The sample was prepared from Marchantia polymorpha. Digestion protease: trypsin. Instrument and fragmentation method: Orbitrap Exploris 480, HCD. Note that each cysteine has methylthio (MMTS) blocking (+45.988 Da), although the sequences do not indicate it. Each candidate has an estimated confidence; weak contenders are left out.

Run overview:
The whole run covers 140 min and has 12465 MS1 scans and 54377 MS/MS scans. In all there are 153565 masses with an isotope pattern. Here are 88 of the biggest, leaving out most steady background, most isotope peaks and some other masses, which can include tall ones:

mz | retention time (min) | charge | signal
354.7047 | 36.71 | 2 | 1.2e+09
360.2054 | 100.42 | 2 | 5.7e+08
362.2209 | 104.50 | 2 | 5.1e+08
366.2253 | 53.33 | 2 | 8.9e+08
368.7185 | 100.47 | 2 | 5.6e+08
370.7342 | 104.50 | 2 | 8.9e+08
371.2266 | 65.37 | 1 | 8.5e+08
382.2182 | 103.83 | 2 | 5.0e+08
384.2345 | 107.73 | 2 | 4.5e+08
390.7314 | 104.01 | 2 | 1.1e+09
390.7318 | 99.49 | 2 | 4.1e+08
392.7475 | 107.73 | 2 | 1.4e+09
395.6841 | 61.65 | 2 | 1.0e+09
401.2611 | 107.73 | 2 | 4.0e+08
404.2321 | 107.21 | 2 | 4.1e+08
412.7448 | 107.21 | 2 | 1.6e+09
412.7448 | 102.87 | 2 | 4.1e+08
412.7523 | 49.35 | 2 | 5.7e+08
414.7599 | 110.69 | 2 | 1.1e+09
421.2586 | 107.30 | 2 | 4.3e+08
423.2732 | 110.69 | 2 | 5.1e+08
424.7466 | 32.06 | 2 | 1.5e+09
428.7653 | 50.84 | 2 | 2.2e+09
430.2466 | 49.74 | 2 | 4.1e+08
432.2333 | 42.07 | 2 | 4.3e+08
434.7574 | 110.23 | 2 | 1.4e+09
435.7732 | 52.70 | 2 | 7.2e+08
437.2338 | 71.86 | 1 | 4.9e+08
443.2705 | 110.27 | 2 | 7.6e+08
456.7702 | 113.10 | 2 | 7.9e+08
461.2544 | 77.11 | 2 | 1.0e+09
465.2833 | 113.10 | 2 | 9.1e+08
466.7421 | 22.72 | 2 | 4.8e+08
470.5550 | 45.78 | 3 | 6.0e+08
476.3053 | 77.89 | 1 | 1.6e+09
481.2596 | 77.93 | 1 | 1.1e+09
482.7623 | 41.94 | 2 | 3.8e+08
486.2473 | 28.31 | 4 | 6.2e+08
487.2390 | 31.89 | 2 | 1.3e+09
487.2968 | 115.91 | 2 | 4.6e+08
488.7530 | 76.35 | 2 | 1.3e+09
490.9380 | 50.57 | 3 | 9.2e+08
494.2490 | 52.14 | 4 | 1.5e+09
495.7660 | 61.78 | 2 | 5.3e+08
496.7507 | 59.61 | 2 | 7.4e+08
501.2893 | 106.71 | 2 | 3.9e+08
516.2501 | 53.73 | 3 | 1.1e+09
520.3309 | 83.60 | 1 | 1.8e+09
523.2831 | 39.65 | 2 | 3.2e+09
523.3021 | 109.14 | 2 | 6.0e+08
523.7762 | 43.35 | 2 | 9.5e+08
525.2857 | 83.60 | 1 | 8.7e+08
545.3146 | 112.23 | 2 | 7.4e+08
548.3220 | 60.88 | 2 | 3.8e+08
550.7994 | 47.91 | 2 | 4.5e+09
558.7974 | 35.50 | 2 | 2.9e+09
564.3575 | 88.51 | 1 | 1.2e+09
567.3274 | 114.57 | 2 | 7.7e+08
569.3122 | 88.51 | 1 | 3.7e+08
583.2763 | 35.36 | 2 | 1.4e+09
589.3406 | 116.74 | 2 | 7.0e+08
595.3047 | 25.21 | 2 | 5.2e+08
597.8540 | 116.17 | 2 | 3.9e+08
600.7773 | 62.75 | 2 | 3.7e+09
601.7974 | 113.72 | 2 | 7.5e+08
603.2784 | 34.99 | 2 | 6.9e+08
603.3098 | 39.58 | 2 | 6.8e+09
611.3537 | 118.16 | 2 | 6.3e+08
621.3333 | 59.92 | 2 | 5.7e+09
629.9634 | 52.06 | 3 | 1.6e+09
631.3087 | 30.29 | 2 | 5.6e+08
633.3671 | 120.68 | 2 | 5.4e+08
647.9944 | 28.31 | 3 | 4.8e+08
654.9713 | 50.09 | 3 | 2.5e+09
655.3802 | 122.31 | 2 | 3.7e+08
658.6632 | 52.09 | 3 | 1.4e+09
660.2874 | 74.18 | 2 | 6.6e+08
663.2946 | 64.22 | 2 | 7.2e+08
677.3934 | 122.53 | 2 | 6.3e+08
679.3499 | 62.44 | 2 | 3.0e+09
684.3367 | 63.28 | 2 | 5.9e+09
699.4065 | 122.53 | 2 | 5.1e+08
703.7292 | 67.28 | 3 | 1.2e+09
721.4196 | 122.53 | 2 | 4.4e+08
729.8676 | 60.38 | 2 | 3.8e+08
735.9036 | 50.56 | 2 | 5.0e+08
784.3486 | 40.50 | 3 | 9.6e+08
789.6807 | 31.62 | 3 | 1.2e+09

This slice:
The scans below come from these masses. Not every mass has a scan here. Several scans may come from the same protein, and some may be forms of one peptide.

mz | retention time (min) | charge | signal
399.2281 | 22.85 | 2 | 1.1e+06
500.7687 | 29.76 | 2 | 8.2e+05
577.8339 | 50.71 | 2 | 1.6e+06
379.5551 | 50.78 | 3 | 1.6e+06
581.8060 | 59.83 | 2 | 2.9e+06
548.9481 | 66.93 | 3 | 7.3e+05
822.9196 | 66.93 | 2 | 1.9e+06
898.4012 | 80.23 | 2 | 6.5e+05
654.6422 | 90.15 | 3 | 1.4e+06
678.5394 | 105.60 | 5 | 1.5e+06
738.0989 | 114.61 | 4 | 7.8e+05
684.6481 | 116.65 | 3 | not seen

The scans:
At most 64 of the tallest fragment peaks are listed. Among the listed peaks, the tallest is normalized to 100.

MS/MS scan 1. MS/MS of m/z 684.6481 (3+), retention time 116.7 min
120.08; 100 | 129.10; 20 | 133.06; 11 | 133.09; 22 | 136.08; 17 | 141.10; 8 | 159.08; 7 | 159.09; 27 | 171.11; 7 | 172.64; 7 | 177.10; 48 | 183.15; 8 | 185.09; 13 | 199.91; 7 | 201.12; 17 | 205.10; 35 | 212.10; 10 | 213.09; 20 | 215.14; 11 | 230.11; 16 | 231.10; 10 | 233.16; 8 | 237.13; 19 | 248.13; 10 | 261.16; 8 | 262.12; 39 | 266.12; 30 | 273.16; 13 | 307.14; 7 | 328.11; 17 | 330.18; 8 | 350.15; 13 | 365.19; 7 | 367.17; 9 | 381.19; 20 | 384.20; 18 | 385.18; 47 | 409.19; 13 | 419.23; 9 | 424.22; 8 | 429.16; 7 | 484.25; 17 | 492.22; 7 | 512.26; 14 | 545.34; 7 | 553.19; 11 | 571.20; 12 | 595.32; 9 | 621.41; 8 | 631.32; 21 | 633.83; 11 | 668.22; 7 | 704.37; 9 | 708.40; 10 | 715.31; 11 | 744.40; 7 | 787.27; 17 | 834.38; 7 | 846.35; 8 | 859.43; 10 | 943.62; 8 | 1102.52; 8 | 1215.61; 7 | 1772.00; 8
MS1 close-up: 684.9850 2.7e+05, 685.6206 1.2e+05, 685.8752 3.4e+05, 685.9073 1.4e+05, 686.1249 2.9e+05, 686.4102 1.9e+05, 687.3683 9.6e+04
Fragment ions:
248.13  y2 +QT
385.18  y3 +H
484.25  y4 +V
631.32  y5 +F
744.40  y6 +L
859.43  y7 +D
1102.52  y10 +GGE
715.31  y13^2 +PDD
205.10  b2 +GF
262.12  b3 +G
409.19  b4 +F
230.11  y2-H2O
231.10  y2-NH3
367.17  y3-H2O
177.10  a2
381.19  a4
185.09  internal-PD-CO
213.09  internal-PD
215.14  internal-IT
233.16  internal-FI-CO
237.13  internal-VH
261.16  internal-FI
266.12  internal-HQ
328.11  internal-PDD
365.19  internal-VHQ
384.20  internal-FVH
419.23  internal-GFIT
429.16  internal-TPDD
512.26  internal-FVHQ
571.20  internal-PDDGGE
120.08  imm. F
Top candidate: GFGFITPDDGGEDLFVHQT (prob. 99%)
Protein: Uncharacterized protein (AXG93_1923s1010, A0A176VF35)

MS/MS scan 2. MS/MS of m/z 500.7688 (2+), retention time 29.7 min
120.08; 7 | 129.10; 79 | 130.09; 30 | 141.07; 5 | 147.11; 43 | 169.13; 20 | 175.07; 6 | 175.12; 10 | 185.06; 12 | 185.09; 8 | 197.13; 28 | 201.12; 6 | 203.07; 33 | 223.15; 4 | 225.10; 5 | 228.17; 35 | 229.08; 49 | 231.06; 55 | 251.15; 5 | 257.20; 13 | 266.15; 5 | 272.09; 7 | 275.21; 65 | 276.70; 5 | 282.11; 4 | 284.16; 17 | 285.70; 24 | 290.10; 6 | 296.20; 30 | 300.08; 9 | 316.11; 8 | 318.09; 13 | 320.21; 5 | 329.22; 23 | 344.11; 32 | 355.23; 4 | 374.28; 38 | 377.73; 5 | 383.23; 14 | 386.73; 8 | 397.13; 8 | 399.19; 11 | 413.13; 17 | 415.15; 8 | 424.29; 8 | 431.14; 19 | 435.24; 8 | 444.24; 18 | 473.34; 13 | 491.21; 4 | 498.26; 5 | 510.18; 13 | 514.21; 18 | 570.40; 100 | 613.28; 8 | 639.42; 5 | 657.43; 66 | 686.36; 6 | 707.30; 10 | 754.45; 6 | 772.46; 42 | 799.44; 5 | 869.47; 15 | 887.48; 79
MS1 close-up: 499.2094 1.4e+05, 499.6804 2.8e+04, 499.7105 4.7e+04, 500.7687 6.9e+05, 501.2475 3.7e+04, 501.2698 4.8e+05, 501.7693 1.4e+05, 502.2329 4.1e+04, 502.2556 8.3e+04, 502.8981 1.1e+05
Fragment ions:
147.11  y1 +K
275.21  y2 +K
374.28  y3 +V
473.34  y4 +V
570.40  y5 +P
285.70  y5^2
657.43  y6 +S
329.22  y6^2
772.46  y7 +D
386.73  y7^2
887.48  y8 +D
444.24  y8^2
229.08  b2 +[+42.0106]-AD
344.11  b3 +D
431.14  b4 +S
129.10  y1-H2O
130.09  y1-NH3
257.20  y2-H2O
639.42  y6-H2O
320.21  y6-H2O^2
754.45  y7-H2O
377.73  y7-H2O^2
869.47  y8-H2O
435.24  y8-H2O^2
413.13  b4-H2O
510.18  b5-H2O
316.11  a3
169.13  internal-PV-CO
175.07  internal-DS-CO
185.06  internal-DS-H2O
185.09  internal-SP
197.13  internal-PV
203.07  internal-DS
228.17  internal-VK
231.06  internal-DD
266.15  internal-SPV-H2O
284.16  internal-SPV
296.20  internal-PVV
300.08  internal-DDS-H2O
318.09  internal-DDS
383.23  internal-SPVV
399.19  internal-DSPV
415.15  internal-DDSP
424.29  internal-PVVK
Top candidate: [+42.0106]-ADDSPVVKK (prob. 99%)
Protein: Uncharacterized protein (AXG93_1923s1010, A0A176VF35)

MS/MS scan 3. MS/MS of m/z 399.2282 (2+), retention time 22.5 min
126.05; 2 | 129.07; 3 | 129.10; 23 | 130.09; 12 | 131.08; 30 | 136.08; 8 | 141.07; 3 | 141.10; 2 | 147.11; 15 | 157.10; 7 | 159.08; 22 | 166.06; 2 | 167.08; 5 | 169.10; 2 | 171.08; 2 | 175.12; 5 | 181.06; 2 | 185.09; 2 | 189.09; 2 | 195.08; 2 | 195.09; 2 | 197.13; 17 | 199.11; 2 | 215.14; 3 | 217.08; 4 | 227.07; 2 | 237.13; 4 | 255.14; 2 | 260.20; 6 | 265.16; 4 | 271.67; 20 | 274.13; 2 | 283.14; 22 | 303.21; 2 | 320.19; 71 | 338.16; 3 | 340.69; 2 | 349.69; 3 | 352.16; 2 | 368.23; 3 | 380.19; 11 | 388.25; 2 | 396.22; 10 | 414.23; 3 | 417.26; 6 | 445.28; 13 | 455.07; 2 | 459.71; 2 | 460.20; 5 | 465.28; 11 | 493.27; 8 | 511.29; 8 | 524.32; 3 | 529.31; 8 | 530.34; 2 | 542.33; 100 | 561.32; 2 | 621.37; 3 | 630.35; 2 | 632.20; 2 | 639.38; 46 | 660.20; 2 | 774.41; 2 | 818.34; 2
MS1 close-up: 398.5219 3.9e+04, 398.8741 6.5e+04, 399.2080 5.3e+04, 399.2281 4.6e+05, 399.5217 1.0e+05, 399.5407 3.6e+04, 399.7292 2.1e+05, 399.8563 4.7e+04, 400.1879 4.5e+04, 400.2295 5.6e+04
Fragment ions:
147.11  y1 +K
260.20  y2 +L
388.25  y3 +Q
445.28  y4 +G
542.33  y5 +P
271.67  y5^2
639.38  y6 +P
320.19  y6^2
159.08  b2 +AS
129.10  y1-H2O
130.09  y1-NH3
141.07  b2-H2O
131.08  a2
157.10  internal-SP-CO
167.08  internal-SP-H2O
185.09  internal-SP
283.14  internal-PGQ
380.19  internal-PPGQ
396.22  internal-PGQL
493.27  internal-PPGQL
Top candidate: ASPPGQLK (prob. 99%)
Protein: Mechanosensitive ion channel MscS domain-containing protein (AXG93_1774s1370, A0A176W1U8)

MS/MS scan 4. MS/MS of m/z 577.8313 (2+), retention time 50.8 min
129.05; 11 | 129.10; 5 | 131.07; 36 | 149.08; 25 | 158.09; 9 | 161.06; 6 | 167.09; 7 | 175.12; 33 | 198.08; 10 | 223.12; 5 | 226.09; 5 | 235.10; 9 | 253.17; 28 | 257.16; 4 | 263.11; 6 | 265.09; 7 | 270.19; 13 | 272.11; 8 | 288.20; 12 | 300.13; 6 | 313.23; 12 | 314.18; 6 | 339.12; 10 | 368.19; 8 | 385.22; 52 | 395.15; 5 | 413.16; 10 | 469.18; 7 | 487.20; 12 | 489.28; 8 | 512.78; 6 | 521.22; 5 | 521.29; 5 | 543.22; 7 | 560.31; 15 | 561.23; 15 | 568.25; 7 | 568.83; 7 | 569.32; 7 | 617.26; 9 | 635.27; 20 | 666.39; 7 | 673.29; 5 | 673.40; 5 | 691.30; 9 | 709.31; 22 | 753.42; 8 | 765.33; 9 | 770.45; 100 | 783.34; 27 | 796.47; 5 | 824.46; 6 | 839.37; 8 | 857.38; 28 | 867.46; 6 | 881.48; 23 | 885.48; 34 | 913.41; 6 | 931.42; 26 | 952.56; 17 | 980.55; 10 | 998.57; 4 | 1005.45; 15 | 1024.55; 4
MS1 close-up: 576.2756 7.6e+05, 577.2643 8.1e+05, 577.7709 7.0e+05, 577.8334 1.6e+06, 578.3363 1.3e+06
Fragment ions:
175.12  y1 +R
489.28  y5
560.31  y6 +A
673.40  y7 +L
770.45  y8 +P
885.48  y9 +D
521.29  y10^2 +R
270.19  b2 +LR
385.22  b3 +D
666.39  b6 +PLA
753.42  b7 +S
824.46  b8 +A
881.48  b9 +G
980.55  b10 +V
158.09  y1-NH3
257.16  y2-NH3
314.18  y3-NH3
867.46  y9-H2O
1024.55  y10-NH3
512.78  y10-NH3^2
253.17  b2-NH3
368.19  b3-NH3
796.47  a8
952.56  a10
568.83  precursor-H2O^2
569.32  precursor-NH3^2
Top candidate: LRDPLASAGVR (prob. 90%)
Protein: Mechanosensitive ion channel MscS domain-containing protein (AXG93_1774s1370, A0A176W1U8)

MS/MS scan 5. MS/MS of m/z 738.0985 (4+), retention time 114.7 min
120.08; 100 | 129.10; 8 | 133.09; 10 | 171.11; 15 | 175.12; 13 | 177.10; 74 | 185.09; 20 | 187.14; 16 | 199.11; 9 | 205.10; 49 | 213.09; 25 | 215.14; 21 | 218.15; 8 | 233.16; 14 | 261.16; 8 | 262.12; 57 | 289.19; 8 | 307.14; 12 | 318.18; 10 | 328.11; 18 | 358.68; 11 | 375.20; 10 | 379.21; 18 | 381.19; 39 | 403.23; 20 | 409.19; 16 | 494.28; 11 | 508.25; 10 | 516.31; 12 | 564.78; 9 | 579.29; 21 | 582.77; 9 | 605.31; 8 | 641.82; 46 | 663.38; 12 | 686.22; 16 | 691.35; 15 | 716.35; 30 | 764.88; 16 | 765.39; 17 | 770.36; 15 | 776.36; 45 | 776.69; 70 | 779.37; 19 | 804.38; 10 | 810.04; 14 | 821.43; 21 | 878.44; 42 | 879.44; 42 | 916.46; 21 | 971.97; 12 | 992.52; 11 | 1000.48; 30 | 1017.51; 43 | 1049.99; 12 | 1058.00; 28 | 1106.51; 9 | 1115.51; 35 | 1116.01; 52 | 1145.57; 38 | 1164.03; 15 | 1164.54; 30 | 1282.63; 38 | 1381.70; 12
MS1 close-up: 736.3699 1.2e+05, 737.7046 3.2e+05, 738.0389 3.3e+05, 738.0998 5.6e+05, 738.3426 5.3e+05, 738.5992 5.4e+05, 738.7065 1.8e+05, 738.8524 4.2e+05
Against scan 1, the neutral mass is about 897.44 Da heavier. Shared peaks include that scan's b2, b3 and b4. Shifted by that mass, divided by the ion's charge: scan 1's y2 to 1145.57 (y10 here), y3 to 1282.63 (y11 here), y4 to 1381.70 (y12 here), y13^2 to 1164.03 (y21^2 here).
Fragment ions:
175.12  y1 +R
379.21  y3 +GF
508.25  y4 +E
579.29  y5 +A
716.35  y6 +H
358.68  y6^2
916.46  y8 +SI
1017.51  y9 +T
1145.57  y10 +Q
1282.63  y11 +H
641.82  y11^2
1381.70  y12 +V
691.35  y12^2
764.88  y13^2 +F
821.43  y14^2 +L
971.97  y17^2 +GED
1000.48  y18^2 +G
1058.00  y19^2 +D
1115.51  y20^2 +D
1164.03  y21^2 +P
776.36  y21^3
810.04  y22^3 +T
205.10  b2 +GF
262.12  b3 +G
409.19  b4 +F
564.78  y10-NH3^2
1106.51  y20-H2O^2
605.31  b6-H2O
177.10  a2
381.19  a4
185.09  internal-PD-CO
187.14  internal-IT-CO
199.11  internal-TP
213.09  internal-PD
215.14  internal-IT
233.16  internal-FI-CO
261.16  internal-FI
318.18  internal-GFI
328.11  internal-PDD
120.08  imm. F
765.39  y13^2 13C
776.69  y21^3 13C
1116.01  y20^2 13C
1164.54  y21^2 13C
Top candidate: GFGFITPDDGGEDLFVHQTSIHAEGFR (prob. 99%)
Protein: Uncharacterized protein (AXG93_1923s1010, A0A176VF35)
Likely also present: LGEHNIDVLEGNEQFINAAK [z=3] - b2 171.11, y2 218.15, y3 289.19, y4 403.23, y5 516.31, y6 663.38, b7 779.37, b8 878.44

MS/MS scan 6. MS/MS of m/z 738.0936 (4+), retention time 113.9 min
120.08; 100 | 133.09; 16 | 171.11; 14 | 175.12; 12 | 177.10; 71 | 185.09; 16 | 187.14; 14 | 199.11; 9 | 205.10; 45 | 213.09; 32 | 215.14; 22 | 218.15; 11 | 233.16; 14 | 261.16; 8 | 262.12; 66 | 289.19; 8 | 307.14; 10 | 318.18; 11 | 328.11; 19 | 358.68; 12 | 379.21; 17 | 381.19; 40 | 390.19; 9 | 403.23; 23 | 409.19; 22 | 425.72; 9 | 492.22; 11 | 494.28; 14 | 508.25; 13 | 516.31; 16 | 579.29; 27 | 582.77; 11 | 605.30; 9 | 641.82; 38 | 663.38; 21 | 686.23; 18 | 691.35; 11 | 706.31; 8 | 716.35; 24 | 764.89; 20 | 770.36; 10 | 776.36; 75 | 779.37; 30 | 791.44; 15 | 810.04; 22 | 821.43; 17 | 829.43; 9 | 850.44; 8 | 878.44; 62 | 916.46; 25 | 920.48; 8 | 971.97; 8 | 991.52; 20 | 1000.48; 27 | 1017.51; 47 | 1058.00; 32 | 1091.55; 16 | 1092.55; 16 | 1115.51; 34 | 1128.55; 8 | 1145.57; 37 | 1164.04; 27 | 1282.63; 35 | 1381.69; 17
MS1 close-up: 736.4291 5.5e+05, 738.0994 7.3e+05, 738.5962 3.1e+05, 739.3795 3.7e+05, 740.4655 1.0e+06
The same precursor as scan 5. Recurring here: scan 5's y14^2, y17^2, y18^2, y19^2, y20^2, y21^2, y21^3 and y22^3.
Fragment ions:
175.12  y1 +R
379.21  y3 +GF
508.25  y4 +E
579.29  y5 +A
716.35  y6 +H
358.68  y6^2
829.43  y7 +I
916.46  y8 +S
1017.51  y9 +T
1145.57  y10 +Q
1282.63  y11 +H
641.82  y11^2
1381.69  y12 +V
691.35  y12^2
764.89  y13^2 +F
821.43  y14^2 +L
971.97  y17^2 +GED
1000.48  y18^2 +G
1058.00  y19^2 +D
1115.51  y20^2 +D
1164.04  y21^2 +P
776.36  y21^3
810.04  y22^3 +T
205.10  b2 +GF
262.12  b3 +G
409.19  b4 +F
1128.55  y10-NH3
605.30  b6-H2O
177.10  a2
381.19  a4
185.09  internal-PD-CO
187.14  internal-IT-CO
199.11  internal-TP
213.09  internal-PD
215.14  internal-IT
233.16  internal-FI-CO
261.16  internal-FI
318.18  internal-GFI
328.11  internal-PDD
120.08  imm. F
Top candidate: GFGFITPDDGGEDLFVHQTSIHAEGFR (prob. 90%)
Protein: Uncharacterized protein (AXG93_1923s1010, A0A176VF35)
Likely also present: LGEHNIDVLEGNEQFINAAK [z=3] - b2 171.11, y2 218.15, y3 289.19, y4 403.23, y5 516.31, y6 663.38, b7 779.37, y7 791.44, b8 878.44, y8 920.48, b9 991.52, y10 1091.55

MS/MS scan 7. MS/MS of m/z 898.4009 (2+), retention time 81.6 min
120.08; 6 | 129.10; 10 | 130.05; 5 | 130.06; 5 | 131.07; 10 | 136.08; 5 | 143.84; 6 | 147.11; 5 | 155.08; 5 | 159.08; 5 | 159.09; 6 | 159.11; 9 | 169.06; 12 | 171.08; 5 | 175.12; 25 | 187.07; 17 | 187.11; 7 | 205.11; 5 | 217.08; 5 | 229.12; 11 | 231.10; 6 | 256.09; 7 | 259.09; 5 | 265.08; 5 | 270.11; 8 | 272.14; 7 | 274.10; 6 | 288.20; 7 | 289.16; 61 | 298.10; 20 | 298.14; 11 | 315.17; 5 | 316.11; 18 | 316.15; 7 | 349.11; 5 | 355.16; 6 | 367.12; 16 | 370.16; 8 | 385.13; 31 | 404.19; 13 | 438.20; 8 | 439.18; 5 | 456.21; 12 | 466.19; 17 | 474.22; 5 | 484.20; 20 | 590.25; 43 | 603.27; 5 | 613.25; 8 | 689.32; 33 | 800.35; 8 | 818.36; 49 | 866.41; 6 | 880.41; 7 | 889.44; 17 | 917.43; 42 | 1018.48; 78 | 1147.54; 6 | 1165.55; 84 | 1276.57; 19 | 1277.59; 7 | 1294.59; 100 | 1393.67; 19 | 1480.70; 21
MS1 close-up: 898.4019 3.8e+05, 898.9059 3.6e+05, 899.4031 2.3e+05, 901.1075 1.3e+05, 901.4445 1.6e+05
Fragment ions:
175.12  y1 +R
289.16  y2 +N
404.19  y3 +D
590.25  y5 +GE
689.32  y6 +V
818.36  y7 +E
917.43  y8 +V
1018.48  y9 +T
1165.55  y10 +F
1294.59  y11 +E
1393.67  y12 +V
1480.70  y13 +S
187.07  b2 +EG
316.11  b3 +E
272.14  y2-NH3
800.35  y7-H2O
1147.54  y10-H2O
169.06  b2-H2O
298.10  b3-H2O
385.13  b4-H2O
484.20  b5-H2O
613.25  b6-H2O
159.08  a2
159.11  internal-SV-CO
187.11  internal-SV
217.08  internal-ES
229.12  internal-VE
256.09  internal-GES-H2O
274.10  internal-GES
298.14  internal-ESV-H2O
316.15  internal-ESV
120.08  imm. F
Top candidate: EGESVEFTVEVGEDNR (prob. 99%)
Protein: Uncharacterized protein (AXG93_1923s1010, A0A176VF35)

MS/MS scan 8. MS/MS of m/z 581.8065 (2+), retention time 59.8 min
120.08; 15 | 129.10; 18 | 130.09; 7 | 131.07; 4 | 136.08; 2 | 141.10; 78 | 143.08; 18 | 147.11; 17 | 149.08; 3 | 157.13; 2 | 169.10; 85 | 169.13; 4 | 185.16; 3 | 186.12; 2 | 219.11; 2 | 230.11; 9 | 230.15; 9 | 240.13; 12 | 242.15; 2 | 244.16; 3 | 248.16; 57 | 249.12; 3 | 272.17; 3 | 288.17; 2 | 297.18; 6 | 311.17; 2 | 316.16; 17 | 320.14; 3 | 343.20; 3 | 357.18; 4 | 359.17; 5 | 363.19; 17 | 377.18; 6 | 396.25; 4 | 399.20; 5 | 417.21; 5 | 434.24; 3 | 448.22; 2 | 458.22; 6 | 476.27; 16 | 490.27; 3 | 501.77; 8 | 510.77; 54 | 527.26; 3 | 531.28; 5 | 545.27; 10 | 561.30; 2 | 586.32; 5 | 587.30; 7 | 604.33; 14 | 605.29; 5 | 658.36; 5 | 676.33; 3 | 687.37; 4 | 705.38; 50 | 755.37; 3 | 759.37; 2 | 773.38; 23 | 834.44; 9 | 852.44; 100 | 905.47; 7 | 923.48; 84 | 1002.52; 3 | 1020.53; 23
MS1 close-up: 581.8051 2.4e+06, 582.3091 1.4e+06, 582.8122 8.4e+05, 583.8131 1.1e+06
Fragment ions:
147.11  y1 +K
248.16  y2 +T
363.19  y3 +D
476.27  y4 +L
604.33  y5 +Q
705.38  y6 +T
852.44  y7 +F
923.48  y8 +A
1020.53  y9 +P
510.77  y9^2
143.08  b2 +AA
240.13  b3 +P
311.17  b4 +A
129.10  y1-H2O
130.09  y1-NH3
230.15  y2-H2O
586.32  y5-H2O
587.30  y5-NH3
687.37  y6-H2O
834.44  y7-H2O
905.47  y8-H2O
1002.52  y9-H2O
501.77  y9-H2O^2
141.10  internal-AP-CO
169.10  internal-AP
219.11  internal-AF
230.11  internal-TQ
242.15  internal-QL
249.12  internal-FT
316.16  internal-PAF
343.20  internal-TQL
357.18  internal-QLD
359.17  internal-FTQ-H2O
377.18  internal-FTQ
417.21  internal-PAFT
448.22  internal-AFTQ
458.22  internal-TQLD
490.27  internal-FTQL
545.27  internal-PAFTQ
658.36  internal-PAFTQL
120.08  imm. F
Top candidate: AAPAFTQLDTK (prob. 99%)
Protein: ATP synthase subunit beta, chloroplastic (atpB, P06284)

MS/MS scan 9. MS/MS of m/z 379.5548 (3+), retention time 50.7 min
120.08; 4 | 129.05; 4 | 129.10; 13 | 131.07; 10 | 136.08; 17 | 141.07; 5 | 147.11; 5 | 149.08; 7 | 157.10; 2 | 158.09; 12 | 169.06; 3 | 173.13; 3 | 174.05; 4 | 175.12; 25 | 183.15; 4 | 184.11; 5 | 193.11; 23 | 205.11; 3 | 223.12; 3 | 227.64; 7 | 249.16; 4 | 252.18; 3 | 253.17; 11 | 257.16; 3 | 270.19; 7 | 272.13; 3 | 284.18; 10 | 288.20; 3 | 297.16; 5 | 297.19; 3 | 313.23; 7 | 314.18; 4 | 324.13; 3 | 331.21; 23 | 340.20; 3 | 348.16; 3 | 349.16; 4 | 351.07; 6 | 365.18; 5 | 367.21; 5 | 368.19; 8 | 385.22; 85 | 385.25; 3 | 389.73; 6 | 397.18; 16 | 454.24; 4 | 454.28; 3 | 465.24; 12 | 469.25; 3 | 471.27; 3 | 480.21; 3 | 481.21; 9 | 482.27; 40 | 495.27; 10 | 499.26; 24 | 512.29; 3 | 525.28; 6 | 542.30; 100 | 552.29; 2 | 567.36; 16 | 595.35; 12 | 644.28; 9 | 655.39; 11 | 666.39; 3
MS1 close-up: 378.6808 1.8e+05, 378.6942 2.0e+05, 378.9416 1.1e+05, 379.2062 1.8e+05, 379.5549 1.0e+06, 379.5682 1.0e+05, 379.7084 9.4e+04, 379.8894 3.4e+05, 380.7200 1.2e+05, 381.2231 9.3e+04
Relative to scan 4, this peptide measures about 18.01 Da lighter. Recurring here: scan 4's b2, b3, b6 and y1. Moved by the same mass, divided by the ion's charge: that scan's y5 to 471.27, y6 to 542.30, y7 to 655.39, y10^2 to 512.29.
Fragment ions:
175.12  y1 +R
331.21  y3 +GV
471.27  y5 +S[-18.0106]A
542.30  y6 +A
655.39  y7 +L
512.29  y10^2 +RDP
270.19  b2 +LR
385.22  b3 +D
193.11  b3^2
482.27  b4 +P
595.35  b5 +L
666.39  b6 +A
158.09  y1-NH3
257.16  y2-NH3
314.18  y3-NH3
454.24  y5-NH3
525.28  y6-NH3
252.18  b2-H2O
253.17  b2-NH3
367.21  b3-H2O
368.19  b3-NH3
184.11  b3-H2O^2
465.24  b4-NH3
454.28  a4
567.36  a5
129.10  internal-GV-CO
141.07  internal-AS[-18.0106]
157.10  internal-GV
272.13  internal-RD
297.16  internal-S[-18.0106]AGV
Top candidate: LRDPLAS[-18.0106]AGVR (prob. 85%)
Protein: Mechanosensitive ion channel MscS domain-containing protein (AXG93_1774s1370, A0A176W1U8)

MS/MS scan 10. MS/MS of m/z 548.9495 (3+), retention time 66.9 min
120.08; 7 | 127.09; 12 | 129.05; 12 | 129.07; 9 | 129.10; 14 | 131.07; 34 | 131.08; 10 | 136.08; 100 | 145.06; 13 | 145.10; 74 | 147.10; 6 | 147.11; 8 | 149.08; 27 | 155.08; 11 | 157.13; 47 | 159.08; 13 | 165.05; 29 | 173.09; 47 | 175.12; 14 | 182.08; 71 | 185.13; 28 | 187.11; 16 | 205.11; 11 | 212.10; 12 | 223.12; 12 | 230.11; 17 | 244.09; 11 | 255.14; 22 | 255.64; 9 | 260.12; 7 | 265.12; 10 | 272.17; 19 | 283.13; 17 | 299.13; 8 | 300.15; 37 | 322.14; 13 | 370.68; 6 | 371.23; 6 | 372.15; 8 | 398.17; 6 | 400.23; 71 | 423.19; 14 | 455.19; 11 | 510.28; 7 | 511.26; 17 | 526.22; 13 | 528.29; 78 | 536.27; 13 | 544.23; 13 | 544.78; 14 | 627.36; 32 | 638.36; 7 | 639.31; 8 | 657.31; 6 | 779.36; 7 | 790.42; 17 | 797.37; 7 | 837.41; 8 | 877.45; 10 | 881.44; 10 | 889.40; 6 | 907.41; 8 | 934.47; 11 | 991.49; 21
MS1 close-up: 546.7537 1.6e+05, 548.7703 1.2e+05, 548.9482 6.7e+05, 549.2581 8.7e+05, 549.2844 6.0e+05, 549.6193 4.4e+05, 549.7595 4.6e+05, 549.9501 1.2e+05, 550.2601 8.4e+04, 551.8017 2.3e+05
Fragment ions:
175.12  y1 +R
272.17  y2 +P
400.23  y4 +GA
528.29  y5 +Q
627.36  y6 +V
790.42  y7 +Y
877.45  y8 +S
934.47  y9 +G
991.49  y10 +G
544.78  y11^2 +P
185.13  b2 +AL
300.15  b3 +D
255.14  y2-NH3
511.26  y5-NH3
837.41  b10-H2O
157.13  a2
127.09  internal-GP-CO
129.07  internal-GA
131.08  internal-TG-CO
145.06  internal-GS
155.08  internal-GP
159.08  internal-TG
212.10  internal-GPG
299.13  internal-PGGS
136.08  imm. Y
Top candidate: ALDVTGPGGSYVQGAPR (prob. 99%)
Protein: Uncharacterized protein (AXG93_1923s1010, A0A176VF35)

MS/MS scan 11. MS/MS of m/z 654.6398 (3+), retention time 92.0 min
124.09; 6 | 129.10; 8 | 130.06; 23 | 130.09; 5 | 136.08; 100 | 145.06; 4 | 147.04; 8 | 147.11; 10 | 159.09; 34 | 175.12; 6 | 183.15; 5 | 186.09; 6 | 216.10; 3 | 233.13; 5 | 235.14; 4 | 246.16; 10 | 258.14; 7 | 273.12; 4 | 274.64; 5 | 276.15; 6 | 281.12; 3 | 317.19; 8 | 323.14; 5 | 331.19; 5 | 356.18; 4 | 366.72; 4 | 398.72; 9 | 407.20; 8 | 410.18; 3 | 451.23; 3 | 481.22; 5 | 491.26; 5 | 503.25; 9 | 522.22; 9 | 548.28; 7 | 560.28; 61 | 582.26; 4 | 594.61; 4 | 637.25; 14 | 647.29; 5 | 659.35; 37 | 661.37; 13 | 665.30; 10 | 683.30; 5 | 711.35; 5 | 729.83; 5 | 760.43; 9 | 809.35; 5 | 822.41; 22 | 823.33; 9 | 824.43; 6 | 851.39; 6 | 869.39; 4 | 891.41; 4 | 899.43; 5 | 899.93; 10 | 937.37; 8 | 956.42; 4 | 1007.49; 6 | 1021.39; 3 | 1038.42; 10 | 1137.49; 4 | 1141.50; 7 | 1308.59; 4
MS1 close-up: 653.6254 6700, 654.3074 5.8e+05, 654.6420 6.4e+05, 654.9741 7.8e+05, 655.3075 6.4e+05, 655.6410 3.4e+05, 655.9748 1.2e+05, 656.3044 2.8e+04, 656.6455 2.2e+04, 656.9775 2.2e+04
Fragment ions: no assignments
Top candidate: unassigned

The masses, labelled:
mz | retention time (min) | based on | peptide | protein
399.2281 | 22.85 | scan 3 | ASPPGQLK | Mechanosensitive ion channel MscS domain-containing protein (A0A176W1U8)
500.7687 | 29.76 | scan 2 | [+42.0106]-ADDSPVVKK | Uncharacterized protein (A0A176VF35)
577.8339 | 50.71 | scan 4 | LRDPLASAGVR | Mechanosensitive ion channel MscS domain-containing protein (A0A176W1U8)
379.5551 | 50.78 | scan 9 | LRDPLAS[-18.0106]AGVR | Mechanosensitive ion channel MscS domain-containing protein (A0A176W1U8)
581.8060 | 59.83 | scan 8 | AAPAFTQLDTK | atpB
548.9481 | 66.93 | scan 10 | ALDVTGPGGSYVQGAPR | Uncharacterized protein (A0A176VF35)
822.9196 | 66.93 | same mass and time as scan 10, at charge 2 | ALDVTGPGGSYVQGAPR | Uncharacterized protein (A0A176VF35)
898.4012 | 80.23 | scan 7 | EGESVEFTVEVGEDNR | Uncharacterized protein (A0A176VF35)
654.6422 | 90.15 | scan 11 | no label | -
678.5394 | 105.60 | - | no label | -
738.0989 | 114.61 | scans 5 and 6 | GFGFITPDDGGEDLFVHQTSIHAEGFR | Uncharacterized protein (A0A176VF35)
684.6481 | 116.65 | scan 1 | GFGFITPDDGGEDLFVHQT | Uncharacterized protein (A0A176VF35)

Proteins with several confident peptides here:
- Scans 1, 2, 5, 6, 7 and 10: 5 peptides of Uncharacterized protein (AXG93_1923s1010, A0A176VF35). These scans cover residues 2-10, 22-48, 52-67 and 70-86 of its 217 residues.
- Scans 3, 4 and 9: 2 peptides of Mechanosensitive ion channel MscS domain-containing protein (AXG93_1774s1370, A0A176W1U8). These scans cover residues 290-297 and 323-333 of its 1121 residues.